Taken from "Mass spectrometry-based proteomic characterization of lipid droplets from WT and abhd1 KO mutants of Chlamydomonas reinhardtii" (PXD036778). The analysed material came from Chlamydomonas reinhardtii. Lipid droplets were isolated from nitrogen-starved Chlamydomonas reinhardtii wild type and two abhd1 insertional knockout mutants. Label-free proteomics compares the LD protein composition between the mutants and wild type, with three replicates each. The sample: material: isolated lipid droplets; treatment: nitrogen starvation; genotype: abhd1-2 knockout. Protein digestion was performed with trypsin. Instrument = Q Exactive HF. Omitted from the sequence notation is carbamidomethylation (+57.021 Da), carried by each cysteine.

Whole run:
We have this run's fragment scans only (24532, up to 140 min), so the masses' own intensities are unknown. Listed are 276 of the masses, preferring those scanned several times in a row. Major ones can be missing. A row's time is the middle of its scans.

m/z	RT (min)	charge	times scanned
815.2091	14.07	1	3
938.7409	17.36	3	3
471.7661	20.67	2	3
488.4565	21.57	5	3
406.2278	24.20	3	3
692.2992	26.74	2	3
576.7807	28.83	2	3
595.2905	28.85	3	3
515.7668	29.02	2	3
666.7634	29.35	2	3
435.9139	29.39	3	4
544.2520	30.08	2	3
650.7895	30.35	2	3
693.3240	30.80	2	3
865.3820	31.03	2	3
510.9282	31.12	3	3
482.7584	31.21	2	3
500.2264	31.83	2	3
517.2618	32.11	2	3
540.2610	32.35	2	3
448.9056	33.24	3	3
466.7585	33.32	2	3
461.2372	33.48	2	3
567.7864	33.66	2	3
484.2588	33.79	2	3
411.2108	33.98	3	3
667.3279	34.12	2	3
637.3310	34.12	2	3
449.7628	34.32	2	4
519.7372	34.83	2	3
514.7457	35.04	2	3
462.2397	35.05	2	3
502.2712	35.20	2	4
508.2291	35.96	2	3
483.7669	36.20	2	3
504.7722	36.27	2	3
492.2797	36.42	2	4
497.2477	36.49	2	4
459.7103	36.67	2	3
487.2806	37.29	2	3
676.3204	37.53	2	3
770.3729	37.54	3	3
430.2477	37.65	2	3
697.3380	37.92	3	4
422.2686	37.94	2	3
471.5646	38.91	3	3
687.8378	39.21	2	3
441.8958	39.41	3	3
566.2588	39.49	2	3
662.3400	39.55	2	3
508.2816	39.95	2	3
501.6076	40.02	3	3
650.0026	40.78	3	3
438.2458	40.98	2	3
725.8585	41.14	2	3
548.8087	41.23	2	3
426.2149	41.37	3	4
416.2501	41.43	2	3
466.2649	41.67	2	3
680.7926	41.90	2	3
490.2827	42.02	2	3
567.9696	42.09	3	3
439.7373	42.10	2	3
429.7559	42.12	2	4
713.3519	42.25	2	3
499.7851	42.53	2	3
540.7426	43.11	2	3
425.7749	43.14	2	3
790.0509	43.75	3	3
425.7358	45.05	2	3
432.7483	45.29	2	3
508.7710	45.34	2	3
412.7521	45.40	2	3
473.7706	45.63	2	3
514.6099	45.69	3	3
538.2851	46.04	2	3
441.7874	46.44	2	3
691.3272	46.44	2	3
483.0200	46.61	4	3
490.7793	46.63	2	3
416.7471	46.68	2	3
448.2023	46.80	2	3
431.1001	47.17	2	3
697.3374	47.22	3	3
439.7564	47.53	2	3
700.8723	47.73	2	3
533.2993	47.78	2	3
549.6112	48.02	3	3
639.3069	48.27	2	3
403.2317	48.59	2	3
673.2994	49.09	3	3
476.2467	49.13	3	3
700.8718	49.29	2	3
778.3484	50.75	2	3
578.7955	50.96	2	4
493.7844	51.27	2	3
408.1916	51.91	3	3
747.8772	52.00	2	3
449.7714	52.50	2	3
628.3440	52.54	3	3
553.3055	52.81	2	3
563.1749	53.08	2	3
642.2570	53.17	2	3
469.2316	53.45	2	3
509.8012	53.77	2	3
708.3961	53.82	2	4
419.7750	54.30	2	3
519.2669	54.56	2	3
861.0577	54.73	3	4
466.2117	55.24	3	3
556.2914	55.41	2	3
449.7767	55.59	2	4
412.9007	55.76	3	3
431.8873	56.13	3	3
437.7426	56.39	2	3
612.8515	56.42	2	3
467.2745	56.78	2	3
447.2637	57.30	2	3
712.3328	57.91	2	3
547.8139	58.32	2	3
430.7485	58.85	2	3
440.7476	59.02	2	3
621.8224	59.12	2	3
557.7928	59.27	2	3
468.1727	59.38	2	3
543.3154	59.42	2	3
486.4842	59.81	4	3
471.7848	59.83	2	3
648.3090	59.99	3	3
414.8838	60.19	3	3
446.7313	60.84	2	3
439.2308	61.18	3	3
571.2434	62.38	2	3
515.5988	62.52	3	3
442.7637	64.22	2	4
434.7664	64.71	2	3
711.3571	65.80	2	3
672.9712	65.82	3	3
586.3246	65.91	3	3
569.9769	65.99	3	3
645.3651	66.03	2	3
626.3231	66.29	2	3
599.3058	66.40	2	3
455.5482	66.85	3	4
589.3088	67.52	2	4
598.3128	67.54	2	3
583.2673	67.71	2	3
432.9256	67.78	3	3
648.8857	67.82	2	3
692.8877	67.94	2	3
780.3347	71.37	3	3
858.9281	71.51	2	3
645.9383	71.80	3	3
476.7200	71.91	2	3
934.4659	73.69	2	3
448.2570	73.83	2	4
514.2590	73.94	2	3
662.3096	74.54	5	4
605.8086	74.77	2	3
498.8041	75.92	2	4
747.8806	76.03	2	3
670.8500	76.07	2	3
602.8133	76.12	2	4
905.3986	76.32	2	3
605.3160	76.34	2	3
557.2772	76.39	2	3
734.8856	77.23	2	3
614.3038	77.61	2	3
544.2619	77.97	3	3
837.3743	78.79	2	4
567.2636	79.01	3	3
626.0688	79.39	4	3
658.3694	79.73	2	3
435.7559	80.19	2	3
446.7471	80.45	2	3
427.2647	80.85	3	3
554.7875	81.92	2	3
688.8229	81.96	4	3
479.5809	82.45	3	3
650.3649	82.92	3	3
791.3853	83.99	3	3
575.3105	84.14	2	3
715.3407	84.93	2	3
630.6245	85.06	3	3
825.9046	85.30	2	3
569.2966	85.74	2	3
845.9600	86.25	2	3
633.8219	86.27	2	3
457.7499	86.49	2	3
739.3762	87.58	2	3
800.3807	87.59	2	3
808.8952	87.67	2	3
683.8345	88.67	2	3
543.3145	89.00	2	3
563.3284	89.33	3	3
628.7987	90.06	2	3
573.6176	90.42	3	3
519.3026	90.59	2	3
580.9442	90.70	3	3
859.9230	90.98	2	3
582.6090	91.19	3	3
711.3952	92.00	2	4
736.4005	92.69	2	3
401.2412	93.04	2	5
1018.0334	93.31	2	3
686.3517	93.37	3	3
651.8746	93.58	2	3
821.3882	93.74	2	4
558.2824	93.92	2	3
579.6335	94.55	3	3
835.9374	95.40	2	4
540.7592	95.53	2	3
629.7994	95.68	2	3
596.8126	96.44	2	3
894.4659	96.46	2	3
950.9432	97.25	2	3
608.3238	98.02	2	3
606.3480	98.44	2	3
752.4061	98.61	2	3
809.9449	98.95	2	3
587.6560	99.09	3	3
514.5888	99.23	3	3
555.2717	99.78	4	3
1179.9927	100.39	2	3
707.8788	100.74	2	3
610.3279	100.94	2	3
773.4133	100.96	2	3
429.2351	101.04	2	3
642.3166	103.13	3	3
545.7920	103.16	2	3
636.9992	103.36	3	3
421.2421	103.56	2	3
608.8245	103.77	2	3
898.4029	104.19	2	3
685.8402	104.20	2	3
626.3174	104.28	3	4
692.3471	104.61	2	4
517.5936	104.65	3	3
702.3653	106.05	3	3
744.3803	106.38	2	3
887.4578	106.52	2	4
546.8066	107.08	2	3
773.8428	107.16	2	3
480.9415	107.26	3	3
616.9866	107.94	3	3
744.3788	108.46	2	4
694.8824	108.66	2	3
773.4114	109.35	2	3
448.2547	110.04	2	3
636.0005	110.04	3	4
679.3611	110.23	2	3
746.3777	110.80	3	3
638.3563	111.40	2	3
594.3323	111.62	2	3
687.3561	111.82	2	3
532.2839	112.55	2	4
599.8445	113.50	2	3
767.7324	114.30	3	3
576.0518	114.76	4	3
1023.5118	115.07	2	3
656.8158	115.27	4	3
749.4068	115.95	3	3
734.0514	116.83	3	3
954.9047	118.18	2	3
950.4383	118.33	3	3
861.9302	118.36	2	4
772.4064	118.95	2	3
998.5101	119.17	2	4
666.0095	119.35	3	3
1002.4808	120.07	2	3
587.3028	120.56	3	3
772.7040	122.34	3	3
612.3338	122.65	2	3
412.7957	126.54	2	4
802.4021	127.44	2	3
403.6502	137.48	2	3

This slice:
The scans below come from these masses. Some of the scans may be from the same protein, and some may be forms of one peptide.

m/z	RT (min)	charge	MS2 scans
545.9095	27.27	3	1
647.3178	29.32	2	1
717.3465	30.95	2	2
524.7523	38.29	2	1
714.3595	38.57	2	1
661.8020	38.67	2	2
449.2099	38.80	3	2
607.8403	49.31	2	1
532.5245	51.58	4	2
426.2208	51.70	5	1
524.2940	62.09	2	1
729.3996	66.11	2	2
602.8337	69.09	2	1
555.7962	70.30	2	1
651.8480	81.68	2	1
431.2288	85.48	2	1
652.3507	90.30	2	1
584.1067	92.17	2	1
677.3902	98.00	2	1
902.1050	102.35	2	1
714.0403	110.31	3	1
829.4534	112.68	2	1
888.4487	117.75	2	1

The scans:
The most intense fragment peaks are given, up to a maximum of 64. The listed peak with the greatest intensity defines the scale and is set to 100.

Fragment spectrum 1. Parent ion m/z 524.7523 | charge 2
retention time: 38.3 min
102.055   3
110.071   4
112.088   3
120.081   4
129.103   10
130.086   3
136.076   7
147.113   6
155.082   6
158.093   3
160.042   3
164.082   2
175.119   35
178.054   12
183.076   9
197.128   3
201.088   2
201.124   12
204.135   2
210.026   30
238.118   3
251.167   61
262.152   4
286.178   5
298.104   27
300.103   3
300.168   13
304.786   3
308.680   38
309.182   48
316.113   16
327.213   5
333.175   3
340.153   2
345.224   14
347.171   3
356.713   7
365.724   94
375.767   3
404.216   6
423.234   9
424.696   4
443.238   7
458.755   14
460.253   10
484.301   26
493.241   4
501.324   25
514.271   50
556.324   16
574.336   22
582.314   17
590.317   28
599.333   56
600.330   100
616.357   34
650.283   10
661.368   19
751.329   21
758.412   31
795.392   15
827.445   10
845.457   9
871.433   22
Rank 1: SLPTMDAEGK (prob. 90%)
Annotated peaks: 751.329 (y7), 201.124 (b2), 129.103 (y1-H2O), 650.283 (y6), 404.216 (y4), 147.113 (y1), 424.696 (y8^2), 102.055 (imm(E)), 333.175 (y3), 130.086 (y1-NH3), 204.135 (y2)

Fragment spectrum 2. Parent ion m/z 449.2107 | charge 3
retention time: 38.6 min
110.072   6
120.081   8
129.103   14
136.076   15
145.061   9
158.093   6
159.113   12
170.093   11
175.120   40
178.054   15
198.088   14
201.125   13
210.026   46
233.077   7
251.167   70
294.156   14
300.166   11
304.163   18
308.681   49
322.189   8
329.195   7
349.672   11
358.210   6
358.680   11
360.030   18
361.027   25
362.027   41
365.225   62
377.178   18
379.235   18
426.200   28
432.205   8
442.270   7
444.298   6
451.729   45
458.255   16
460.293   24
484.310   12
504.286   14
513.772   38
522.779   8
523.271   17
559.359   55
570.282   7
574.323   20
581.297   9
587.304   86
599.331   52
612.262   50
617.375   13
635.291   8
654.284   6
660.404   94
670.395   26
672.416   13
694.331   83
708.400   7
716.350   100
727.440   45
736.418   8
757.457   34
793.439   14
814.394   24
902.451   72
Rank 1: DGN(+0.98)GVSVEHGAFR (prob. 50%)
Annotated peaks: 716.350 (y6), 587.304 (y5), 902.451 (y8), 612.262 (b7-H2O), 451.729 (y8^2), 175.120 (y1), 294.156 (y5^2), 358.680 (y6^2), 349.672 (y6-H2O^2), 145.061 (a2), 322.189 (y2), 120.081 (imm(F)), 570.282 (y5-NH3), 110.072 (imm(H)), 158.093 (y1-NH3)

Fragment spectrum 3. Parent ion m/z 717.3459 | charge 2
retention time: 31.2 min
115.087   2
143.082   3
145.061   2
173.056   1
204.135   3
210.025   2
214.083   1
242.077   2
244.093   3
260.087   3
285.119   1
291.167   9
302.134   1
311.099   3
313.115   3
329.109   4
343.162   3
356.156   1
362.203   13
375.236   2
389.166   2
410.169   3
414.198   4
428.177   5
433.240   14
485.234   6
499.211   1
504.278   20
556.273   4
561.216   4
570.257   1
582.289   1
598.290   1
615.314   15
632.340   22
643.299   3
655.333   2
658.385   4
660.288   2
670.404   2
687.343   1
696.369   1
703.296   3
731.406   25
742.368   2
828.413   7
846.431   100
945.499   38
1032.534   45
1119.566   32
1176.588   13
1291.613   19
Rank 1: AAN(+0.98)GSSVDVQAAASGK (prob. 99%)
Annotated peaks: 846.431 (y9), 1032.534 (y11), 945.499 (y10), 1119.566 (y12), 731.406 (y8), 632.340 (y7), 504.278 (y6), 1291.613 (y14), 615.314 (y7-NH3), 433.240 (y5), 362.203 (y4), 1176.588 (y13), 291.167 (y3), 414.198 (internal-DVQA), 343.162 (internal-DVQ), 703.296 (b8), 143.082 (b2), 204.135 (y2), 244.093 (internal-AN(+0.98)G), 260.087 (internal-N(+0.98)GS), 115.087 (a2), 242.077 (internal-N(+0.98)GS-H2O), 145.061 (internal-GS), 389.166 (internal-SSVD), 302.134 (internal-SVD), 570.257 (b7-H2O), 173.056 (internal-N(+0.98)G)

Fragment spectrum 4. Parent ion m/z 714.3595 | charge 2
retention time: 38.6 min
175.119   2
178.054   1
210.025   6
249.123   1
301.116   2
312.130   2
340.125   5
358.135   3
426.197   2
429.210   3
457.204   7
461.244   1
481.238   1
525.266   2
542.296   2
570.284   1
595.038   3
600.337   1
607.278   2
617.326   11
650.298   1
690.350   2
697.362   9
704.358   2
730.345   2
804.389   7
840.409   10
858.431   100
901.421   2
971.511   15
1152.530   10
Rank 1: GGGADVIPGSPAAGSSK (prob. 90%)
Annotated peaks: 858.431 (y10), 971.511 (y11), 617.326 (y7), 840.409 (y10-H2O), 457.204 (b6), 340.125 (b5-H2O), 358.135 (b5), 429.210 (a6), 704.358 (y8), 301.116 (internal-GGAD), 542.296 (a7), 570.284 (b7), 481.238 (internal-PGSPAA)

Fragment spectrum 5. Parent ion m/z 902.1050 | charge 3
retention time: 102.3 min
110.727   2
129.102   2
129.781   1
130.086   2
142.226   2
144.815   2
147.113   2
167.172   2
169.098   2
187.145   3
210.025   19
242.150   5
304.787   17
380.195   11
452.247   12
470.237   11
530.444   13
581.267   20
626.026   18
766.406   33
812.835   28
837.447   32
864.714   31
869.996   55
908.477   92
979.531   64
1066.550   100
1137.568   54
Rank 1: GGPSVGGSPGAGGAGGGESGLASAAASNLGTFK isolated at M+1 (prob. 90%)
Annotated peaks: 1066.550 (y11), 908.477 (y9), 979.531 (y10), 1137.568 (y12), 766.406 (y7), 837.447 (y8), 581.267 (b8-H2O), 452.247 (y4), 380.195 (b5-H2O), 242.150 (internal-GLA), 129.102 (y1-H2O), 147.113 (y1), 130.086 (y1-NH3)

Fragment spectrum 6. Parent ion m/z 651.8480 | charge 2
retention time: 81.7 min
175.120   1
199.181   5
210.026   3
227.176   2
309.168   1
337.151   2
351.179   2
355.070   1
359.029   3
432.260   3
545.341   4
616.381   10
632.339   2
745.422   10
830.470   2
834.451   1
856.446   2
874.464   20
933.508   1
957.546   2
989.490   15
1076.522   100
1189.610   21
Rank 1: ILSDEEALSGLR (prob. 99%)
Annotated peaks: 1076.522 (y10), 1189.610 (y11), 874.464 (y8), 989.490 (y9), 745.422 (y7), 616.381 (y6), 199.181 (a2), 545.341 (y5), 432.260 (y4), 227.176 (b2), 856.446 (y8-H2O), 175.120 (y1)

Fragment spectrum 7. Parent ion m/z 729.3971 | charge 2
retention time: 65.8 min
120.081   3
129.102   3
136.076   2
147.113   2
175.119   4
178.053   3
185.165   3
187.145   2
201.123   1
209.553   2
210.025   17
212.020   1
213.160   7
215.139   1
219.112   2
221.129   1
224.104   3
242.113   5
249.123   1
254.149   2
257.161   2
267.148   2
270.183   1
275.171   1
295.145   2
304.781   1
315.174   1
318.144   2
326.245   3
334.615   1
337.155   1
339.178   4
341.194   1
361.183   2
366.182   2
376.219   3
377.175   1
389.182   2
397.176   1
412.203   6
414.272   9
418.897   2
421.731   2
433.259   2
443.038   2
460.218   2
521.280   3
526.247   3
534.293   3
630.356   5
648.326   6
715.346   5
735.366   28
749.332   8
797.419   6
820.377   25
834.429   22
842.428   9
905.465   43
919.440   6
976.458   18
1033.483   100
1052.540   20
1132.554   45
Rank 1: VLIVGGVAGGASCAAR (prob. 99%)
Annotated peaks: 1033.483 (y12), 1132.554 (y13), 820.377 (y9), 976.458 (y11), 749.332 (y8), 213.160 (b2), 919.440 (y10), 175.119 (y1), 326.245 (b3), 185.165 (a2), 460.218 (y10^2), 270.183 (internal-IVG)

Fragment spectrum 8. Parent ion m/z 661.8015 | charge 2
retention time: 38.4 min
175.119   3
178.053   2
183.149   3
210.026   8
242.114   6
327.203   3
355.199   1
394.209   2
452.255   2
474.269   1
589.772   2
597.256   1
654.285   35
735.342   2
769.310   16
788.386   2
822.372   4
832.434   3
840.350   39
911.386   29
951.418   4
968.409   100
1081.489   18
Rank 1: SGPLGAADGGYSDR (prob. 99%)
Annotated peaks: 968.409 (y10), 840.350 (y8), 654.285 (y6), 911.386 (y9), 1081.489 (y11), 769.310 (y7), 242.114 (b3), 175.119 (y1), 327.203 (a4), 394.209 (b5-H2O), 589.772 (y12^2), 355.199 (b4)

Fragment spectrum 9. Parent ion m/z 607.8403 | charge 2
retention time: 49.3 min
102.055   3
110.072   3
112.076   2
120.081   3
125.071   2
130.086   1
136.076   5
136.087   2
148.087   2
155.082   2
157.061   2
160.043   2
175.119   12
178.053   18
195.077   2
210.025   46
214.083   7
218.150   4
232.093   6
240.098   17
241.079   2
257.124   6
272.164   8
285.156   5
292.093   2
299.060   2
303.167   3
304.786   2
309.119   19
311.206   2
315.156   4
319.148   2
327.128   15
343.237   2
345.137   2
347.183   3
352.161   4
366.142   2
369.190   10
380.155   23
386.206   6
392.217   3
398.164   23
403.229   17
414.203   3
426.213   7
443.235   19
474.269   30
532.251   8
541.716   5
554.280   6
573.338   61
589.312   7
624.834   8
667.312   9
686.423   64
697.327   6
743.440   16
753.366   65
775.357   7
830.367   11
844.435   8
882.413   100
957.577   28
Rank 1: EQSALLVANAAK (prob. 99%)
Annotated peaks: 686.423 (y7), 573.338 (y6), 474.269 (y5), 957.577 (y10), 398.164 (b4-H2O), 240.098 (b2-H2O), 403.229 (y4), 327.128 (b3-H2O), 272.164 (y3-NH3), 257.124 (internal-ANA), 386.206 (y4-NH3), 285.156 (internal-VAN), 218.150 (y2), 102.055 (a1), 345.137 (b3), 241.079 (b2-NH3), 130.086 (y1-NH3)
Likely interfering peptide: SSGVEFYGPNR, charge 2, m/z 606.78; its peaks: 175.119 (y1), 232.093 (b3), 443.235 (y4), 753.366 (y6), 882.413 (y7)

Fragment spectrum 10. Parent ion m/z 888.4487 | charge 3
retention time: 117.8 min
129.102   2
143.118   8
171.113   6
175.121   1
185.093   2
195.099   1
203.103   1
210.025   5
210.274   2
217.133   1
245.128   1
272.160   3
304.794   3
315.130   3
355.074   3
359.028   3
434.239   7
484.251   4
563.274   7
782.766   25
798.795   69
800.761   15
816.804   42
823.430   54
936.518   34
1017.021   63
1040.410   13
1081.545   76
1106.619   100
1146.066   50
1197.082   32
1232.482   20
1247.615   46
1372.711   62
Rank 1: AVTTEEGEQFAKEHGLIFLETSAR (prob. 99%)
Annotated peaks: 1106.619 (y10), 1081.545 (y19^2), 1017.021 (y18^2), 1372.711 (y12), 823.430 (y7), 1146.066 (y20^2), 936.518 (y8), 143.118 (a2), 434.239 (y4), 563.274 (y5), 171.113 (b2), 315.130 (internal-GEQ), 272.160 (b3), 185.093 (internal-TT-H2O), 203.103 (internal-TT), 175.121 (y1)

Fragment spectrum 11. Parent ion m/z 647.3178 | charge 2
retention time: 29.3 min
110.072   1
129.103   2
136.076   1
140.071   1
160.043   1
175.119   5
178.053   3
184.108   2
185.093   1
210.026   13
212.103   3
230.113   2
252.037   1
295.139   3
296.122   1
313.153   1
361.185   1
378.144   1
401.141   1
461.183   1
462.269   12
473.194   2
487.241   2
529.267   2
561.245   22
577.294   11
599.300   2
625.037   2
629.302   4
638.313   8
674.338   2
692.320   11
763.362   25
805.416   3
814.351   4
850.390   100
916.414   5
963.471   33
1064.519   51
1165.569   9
Rank 1: QTTLSADDSTVR (prob. 99%)
Annotated peaks: 850.390 (y8), 1064.519 (y10), 963.471 (y9), 763.362 (y7), 462.269 (y4), 692.320 (y6), 577.294 (y5), 1165.569 (y11), 638.313 (parent-H2O^2), 175.119 (y1), 814.351 (b8-H2O), 212.103 (b2-H2O), 230.113 (b2), 313.153 (b3-H2O)

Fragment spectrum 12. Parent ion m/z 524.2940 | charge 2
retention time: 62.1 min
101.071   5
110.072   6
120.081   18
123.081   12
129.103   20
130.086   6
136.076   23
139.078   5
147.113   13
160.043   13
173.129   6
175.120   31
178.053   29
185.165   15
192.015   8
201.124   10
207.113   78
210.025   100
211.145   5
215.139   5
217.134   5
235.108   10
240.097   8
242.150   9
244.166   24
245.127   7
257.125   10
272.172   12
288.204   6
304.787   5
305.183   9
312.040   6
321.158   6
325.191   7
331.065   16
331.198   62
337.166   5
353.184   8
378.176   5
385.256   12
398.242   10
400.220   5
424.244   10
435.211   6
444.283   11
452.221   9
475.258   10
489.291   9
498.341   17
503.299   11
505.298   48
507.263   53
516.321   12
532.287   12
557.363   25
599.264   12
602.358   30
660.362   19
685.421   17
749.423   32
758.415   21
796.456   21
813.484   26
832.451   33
Rank 1: SFQQIISPK (prob. 99%)
Annotated peaks: 207.113 (a2), 331.198 (y3), 813.484 (y7), 557.363 (y5), 244.166 (y2), 796.456 (y7-NH3), 129.103 (y1-H2O), 120.081 (imm(F)), 685.421 (y6), 147.113 (y1), 444.283 (y4), 398.242 (y7-H2O^2), 235.108 (b2), 130.086 (y1-NH3), 101.071 (imm(Q))

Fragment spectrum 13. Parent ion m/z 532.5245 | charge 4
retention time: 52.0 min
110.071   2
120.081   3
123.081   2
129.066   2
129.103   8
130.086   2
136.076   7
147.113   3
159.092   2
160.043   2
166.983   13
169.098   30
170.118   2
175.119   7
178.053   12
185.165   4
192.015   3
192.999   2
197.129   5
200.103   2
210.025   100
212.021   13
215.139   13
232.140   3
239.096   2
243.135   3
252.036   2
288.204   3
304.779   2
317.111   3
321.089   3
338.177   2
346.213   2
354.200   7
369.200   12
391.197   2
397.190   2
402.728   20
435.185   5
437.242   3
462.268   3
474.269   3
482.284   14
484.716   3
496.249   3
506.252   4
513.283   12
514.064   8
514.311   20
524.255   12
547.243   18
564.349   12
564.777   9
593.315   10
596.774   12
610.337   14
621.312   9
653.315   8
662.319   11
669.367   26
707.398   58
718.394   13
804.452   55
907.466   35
Rank 1: EITM(+15.99)DHRPDVLPPQLHGR (prob. 99%)
Annotated peaks: 707.398 (y6), 804.452 (y7), 402.728 (y7^2), 547.243 (b9-H2O^2), 482.284 (y4), 610.337 (y5), 215.139 (a2), 596.774 (b10-H2O^2), 369.200 (y3), 662.319 (b11^2), 593.315 (y5-NH3), 653.315 (b11-H2O^2), 175.119 (y1), 354.200 (y6^2), 232.140 (y2), 243.135 (b2), 462.268 (y12^3), 110.071 (imm(H))

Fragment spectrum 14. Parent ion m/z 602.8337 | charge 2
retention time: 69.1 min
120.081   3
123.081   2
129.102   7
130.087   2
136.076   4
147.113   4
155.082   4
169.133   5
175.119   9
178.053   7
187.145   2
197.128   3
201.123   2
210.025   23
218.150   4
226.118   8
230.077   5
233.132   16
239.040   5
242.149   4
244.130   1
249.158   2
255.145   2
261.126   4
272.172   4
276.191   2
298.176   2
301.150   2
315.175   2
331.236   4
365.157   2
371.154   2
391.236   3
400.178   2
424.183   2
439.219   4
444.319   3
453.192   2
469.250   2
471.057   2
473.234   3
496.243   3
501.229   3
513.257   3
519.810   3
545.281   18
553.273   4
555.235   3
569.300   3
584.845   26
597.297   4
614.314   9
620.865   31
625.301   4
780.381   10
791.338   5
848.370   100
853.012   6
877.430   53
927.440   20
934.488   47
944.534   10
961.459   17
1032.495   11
Rank 1: M(+15.99)ITGDNILIAK (prob. 90%)
Annotated peaks: 233.132 (a2), 944.534 (y9), 129.102 (y1-H2O), 331.236 (y3), 261.126 (b2), 218.150 (y2), 147.113 (y1), 197.128 (b2-CH4SO), 444.319 (y4), 201.123 (y2-NH3), 130.087 (y1-NH3), 298.176 (b3-CH4SO)
Likely interfering peptide: ATAIGMDCIPR, charge 2, m/z 602.79; its peaks: 175.119 (y1), 244.130 (b3), 272.172 (y2), 848.370 (y7), 961.459 (y8), 1032.495 (y9)

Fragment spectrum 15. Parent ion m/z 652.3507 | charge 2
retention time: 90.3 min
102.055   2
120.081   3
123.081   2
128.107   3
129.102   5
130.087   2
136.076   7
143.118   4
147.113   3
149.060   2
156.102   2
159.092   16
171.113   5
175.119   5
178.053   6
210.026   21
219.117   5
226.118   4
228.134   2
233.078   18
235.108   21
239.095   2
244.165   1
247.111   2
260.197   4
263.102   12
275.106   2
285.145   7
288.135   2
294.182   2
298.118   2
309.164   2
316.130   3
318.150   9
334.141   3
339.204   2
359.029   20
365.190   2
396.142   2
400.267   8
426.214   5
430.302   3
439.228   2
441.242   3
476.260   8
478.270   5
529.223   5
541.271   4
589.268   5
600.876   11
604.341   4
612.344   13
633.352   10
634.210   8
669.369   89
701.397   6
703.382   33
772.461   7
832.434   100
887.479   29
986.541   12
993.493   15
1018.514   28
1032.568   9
Rank 1: AVM(+15.99)VDNIDAVLK (prob. 90%)
Annotated peaks: 887.479 (y8), 986.541 (y9), 318.150 (b3), 772.461 (y7), 171.113 (b2), 129.102 (y1-H2O), 260.197 (y2), 143.118 (a2), 430.302 (y4), 147.113 (y1), 130.087 (y1-NH3)

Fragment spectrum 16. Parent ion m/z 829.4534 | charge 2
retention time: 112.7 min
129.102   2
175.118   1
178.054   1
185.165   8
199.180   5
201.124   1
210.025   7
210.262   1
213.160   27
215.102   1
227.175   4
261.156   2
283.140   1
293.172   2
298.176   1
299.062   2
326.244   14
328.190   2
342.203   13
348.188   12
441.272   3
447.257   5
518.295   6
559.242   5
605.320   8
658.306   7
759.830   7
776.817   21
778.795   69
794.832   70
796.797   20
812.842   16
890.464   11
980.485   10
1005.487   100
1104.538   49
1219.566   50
Rank 1: VLLLDVN(+0.98)GDISAVSNK (prob. 99%)
Annotated peaks: 1005.487 (y10), 213.160 (b2), 326.244 (b3), 342.203 (internal-LLD), 348.188 (y3), 890.464 (y9), 185.165 (a2), 605.320 (y6), 518.295 (y5), 447.257 (y4), 199.180 (internal-LL-CO), 227.175 (internal-LL), 441.272 (internal-LLDV), 129.102 (y1-H2O), 328.190 (internal-LDV), 261.156 (y2), 215.102 (internal-DV), 201.124 (internal-IS)

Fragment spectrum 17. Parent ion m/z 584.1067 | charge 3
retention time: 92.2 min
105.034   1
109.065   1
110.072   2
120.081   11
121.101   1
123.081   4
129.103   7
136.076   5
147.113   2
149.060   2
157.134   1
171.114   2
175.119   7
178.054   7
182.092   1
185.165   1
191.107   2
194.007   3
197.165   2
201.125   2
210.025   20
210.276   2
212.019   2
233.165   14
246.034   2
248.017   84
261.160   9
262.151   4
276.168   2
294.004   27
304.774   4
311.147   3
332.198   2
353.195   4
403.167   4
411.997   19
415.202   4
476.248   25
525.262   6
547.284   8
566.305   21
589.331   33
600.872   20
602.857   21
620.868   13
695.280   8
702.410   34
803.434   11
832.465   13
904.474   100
Rank 1: unassigned

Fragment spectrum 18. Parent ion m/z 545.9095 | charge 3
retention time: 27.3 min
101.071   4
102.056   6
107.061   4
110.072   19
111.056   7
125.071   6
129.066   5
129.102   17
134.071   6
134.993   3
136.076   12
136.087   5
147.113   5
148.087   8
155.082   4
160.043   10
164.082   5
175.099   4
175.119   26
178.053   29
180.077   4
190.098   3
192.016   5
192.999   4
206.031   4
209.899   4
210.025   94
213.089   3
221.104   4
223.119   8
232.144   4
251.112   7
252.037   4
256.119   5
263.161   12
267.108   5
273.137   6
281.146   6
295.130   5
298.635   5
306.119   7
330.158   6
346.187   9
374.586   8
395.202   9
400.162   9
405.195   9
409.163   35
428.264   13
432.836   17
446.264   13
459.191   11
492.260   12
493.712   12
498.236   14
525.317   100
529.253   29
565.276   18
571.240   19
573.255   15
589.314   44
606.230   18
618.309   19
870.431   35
Rank 1: (+42.01)-AHQGHEDETPM(+15.99)LGR (prob. 65%)
Annotated peaks: 525.317 (y5-CH4SO), 589.314 (y5), 409.163 (b7^2), 870.431 (y8-CH4SO), 175.119 (y1), 110.072 (imm(H)), 573.255 (b5), 428.264 (y4-CH4SO), 492.260 (y4), 400.162 (b7-H2O^2), 223.119 (a2), 251.112 (b2), 102.056 (imm(E)), 101.071 (imm(Q)), 232.144 (y2)

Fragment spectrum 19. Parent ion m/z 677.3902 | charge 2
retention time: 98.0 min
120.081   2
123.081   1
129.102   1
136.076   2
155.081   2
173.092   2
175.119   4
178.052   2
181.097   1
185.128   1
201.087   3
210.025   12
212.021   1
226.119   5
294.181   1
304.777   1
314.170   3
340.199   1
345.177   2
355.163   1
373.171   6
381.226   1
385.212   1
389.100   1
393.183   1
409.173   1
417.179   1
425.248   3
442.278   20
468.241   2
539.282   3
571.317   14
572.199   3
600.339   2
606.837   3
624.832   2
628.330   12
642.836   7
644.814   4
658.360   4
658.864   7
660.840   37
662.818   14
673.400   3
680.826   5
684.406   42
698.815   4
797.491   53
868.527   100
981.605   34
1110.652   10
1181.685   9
Rank 1: ATAELALIEPVAR (prob. 99%)
Annotated peaks: 868.527 (y8), 797.491 (y7), 684.406 (y6), 981.605 (y9), 442.278 (y4), 571.317 (y5), 1110.652 (y10), 1181.685 (y11), 373.171 (b4), 226.119 (b3-H2O), 175.119 (y1), 425.248 (y4-NH3), 539.282 (b6-H2O), 314.170 (internal-AEL), 201.087 (internal-AE), 173.092 (b2), 468.241 (b5-H2O), 155.081 (b2-H2O), 345.177 (a4), 355.163 (b4-H2O), 385.212 (internal-AELA), 185.128 (internal-LA)

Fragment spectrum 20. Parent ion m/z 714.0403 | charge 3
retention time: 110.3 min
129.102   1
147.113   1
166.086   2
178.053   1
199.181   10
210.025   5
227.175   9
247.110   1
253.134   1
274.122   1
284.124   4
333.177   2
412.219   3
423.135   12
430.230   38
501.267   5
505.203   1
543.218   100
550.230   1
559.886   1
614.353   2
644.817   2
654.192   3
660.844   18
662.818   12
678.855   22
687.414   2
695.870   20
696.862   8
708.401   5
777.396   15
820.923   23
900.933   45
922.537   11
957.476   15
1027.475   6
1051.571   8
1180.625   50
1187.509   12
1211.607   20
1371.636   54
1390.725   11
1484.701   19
Rank 1: LLICSYGAITRYDLAPGEK (prob. 99%)
Annotated peaks: 900.933 (y16^2), 430.230 (y4), 820.923 (y15^2), 695.870 (y13^2), 777.396 (y14^2), 957.476 (y17^2), 1390.725 (y13), 199.181 (a2), 227.175 (b2), 501.267 (y5), 284.124 (internal-PGE), 412.219 (y4-H2O), 333.177 (y3), 614.353 (y6), 147.113 (y1), 129.102 (y1-H2O)

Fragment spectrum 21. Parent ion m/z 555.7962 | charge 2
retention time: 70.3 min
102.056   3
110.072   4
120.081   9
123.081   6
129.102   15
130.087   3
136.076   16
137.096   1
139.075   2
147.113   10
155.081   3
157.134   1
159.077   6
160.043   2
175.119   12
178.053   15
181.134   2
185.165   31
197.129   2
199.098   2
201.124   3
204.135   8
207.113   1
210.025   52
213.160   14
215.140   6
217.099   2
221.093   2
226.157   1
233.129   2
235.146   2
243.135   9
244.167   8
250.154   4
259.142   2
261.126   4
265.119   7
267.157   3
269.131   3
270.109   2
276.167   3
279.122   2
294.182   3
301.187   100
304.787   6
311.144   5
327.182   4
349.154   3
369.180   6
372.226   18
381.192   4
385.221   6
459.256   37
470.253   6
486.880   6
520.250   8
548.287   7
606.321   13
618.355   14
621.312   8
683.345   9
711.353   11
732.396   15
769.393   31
Rank 1: VLEYFSAPGK (prob. 99%)
Annotated peaks: 301.187 (y3), 459.256 (y5), 185.165 (a2), 769.393 (y7), 372.226 (y4), 136.076 (imm(Y)), 129.102 (y1-H2O), 213.160 (b2), 606.321 (y6), 147.113 (y1), 120.081 (imm(F)), 243.135 (internal-LE), 204.135 (y2), 159.077 (internal-SA), 215.140 (internal-LE-CO), 130.087 (y1-NH3), 102.056 (imm(E)), 155.081 (internal-PG)

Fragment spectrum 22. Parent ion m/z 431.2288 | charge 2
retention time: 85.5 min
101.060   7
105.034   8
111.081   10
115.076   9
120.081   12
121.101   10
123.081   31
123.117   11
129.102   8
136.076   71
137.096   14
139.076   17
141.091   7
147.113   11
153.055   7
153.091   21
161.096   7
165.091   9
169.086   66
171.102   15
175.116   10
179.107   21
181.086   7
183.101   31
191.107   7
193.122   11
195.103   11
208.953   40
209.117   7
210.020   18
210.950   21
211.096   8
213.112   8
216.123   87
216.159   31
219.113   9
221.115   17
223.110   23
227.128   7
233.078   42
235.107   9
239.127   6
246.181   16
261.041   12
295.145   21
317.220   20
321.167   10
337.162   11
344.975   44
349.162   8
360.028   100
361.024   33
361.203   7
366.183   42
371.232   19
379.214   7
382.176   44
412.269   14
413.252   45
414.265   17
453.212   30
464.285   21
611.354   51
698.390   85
Rank 1: YSFFAVK (prob. 99%)
Annotated peaks: 698.390 (y6), 136.076 (imm(Y)), 611.354 (y5), 382.176 (internal-SFF), 366.183 (internal-FFA), 453.212 (internal-SFFA), 223.110 (a2), 464.285 (y4), 317.220 (y3), 246.181 (y2), 120.081 (imm(F)), 147.113 (y1), 129.102 (y1-H2O)

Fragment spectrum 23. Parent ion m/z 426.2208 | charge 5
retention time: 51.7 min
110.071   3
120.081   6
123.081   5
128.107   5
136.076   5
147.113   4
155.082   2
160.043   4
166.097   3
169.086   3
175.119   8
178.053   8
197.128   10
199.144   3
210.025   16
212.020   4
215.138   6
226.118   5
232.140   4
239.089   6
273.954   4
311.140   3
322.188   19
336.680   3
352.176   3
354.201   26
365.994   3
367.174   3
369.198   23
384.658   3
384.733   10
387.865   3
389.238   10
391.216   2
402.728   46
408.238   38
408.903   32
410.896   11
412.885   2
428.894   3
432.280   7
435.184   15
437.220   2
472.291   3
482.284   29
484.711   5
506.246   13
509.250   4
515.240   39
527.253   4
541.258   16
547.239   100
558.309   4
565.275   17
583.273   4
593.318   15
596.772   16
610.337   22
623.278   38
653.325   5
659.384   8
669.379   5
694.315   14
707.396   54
The same neutral mass as scan 13, in a different charge state and at about the same time. Shared peaks include that scan's y1, y2, y3, y4, y5, y6, y6^2 and y7^2.
Rank 1: EITM(+15.99)DHRPDVLPPQLHGR (prob. 90%)
Annotated peaks: 547.239 (b9-H2O^2), 707.396 (y6), 402.728 (y7^2), 482.284 (y4), 354.201 (y6^2), 369.198 (y3), 610.337 (y5), 596.772 (b10-H2O^2), 593.318 (y5-NH3), 506.246 (internal-DHRP), 175.119 (y1), 215.138 (a2), 226.118 (internal-PQ), 232.140 (y2), 352.176 (y3-NH3), 110.071 (imm(H))

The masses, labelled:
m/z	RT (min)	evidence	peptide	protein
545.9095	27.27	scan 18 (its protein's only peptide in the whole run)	(+42.01)-AHQGHEDETPM(+15.99)LGR (uncertain)	Chloride channel protein (A0A2K3CQV9), if the peptide is right (rests on one peptide)
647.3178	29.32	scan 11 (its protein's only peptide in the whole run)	QTTLSADDSTVR	Uncharacterized protein (A0A2K3D6B3) (rests on one peptide)
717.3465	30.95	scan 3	AAN(+0.98)GSSVDVQAAASGK	Serine aminopeptidase S33 domain-containing protein (A0A2K3CQ50)
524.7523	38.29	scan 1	SLPTMDAEGK	Plasma membrane ATPase (A8IFK0)
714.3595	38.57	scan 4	GGGADVIPGSPAAGSSK	Uncharacterized protein (A0A2K3DMM6)
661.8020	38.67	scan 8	SGPLGAADGGYSDR	Serine aminopeptidase S33 domain-containing protein (A0A2K3CQ50)
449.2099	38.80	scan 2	DGN(+0.98)GVSVEHGAFR (uncertain)	Serine aminopeptidase S33 domain-containing protein (A0A2K3CQ50), if the peptide is right
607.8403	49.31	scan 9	EQSALLVANAAK	Rhodanese domain-containing protein (A0A2K3DNE4)
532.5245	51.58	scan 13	EITM(+15.99)DHRPDVLPPQLHGR	Uncharacterized protein (A8J3C5)
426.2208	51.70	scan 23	EITM(+15.99)DHRPDVLPPQLHGR	Uncharacterized protein (A8J3C5)
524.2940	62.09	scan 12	SFQQIISPK	Rhodanese domain-containing protein (A0A2K3DNE4)
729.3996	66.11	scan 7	VLIVGGVAGGASCAAR	Rhodanese domain-containing protein (A0A2K3DNE4)
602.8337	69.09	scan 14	M(+15.99)ITGDNILIAK	Plasma membrane ATPase (A8IFK0)
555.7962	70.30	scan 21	VLEYFSAPGK	PhoD-like phosphatase domain-containing protein (A0A2K3E031)
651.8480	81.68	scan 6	ILSDEEALSGLR	Uncharacterized protein (A0A2K3DMM6)
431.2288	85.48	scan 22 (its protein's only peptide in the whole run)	YSFFAVK	Very-long-chain (3R)-3-hydroxyacyl-CoA dehydratase (A0A2K3DWV5) (rests on one peptide)
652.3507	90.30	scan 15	AVM(+15.99)VDNIDAVLK	Uncharacterized protein (A8IT49)
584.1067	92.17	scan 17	unlabelled	-
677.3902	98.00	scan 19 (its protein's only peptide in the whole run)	ATAELALIEPVAR	J domain-containing protein (A0A2K3DRH3) (rests on one peptide)
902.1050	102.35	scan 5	GGPSVGGSPGAGGAGGGESGLASAAASNLGTFK isolated at M+1	Uncharacterized protein (A0A2K3DMM6)
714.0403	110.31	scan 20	LLICSYGAITRYDLAPGEK	Uncharacterized protein (A0A2K3E3A6)
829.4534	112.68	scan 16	VLLLDVN(+0.98)GDISAVSNK	Uncharacterized protein (A8I9I9)
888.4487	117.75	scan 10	AVTTEEGEQFAKEHGLIFLETSAR	YPTC4

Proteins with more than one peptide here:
- Scans 1 and 14: 2 peptides of Plasma membrane ATPase (CHLRE_03g164600v5, A8IFK0). These scans cover residues 495-505 and 522-531 of its 1081 residues.
- Scans 3 and 8: 2 peptides of Serine aminopeptidase S33 domain-containing protein (CHLRE_17g718600v5, A0A2K3CQ50). These scans cover residues 6-21 and 96-109 of its 352 residues. Scan 2 may belong here too.
- Scans 4, 5 and 6: 3 peptides of Uncharacterized protein (CHLRE_06g259600v5, A0A2K3DMM6). These scans cover residues 376-387, 902-934 and 955-971 of its 1040 residues.
- Scans 7, 9 and 12: 3 peptides of Rhodanese domain-containing protein (CHLRE_06g271200v5, A0A2K3DNE4). These scans cover residues 34-49, 85-96 and 580-588 of its 589 residues.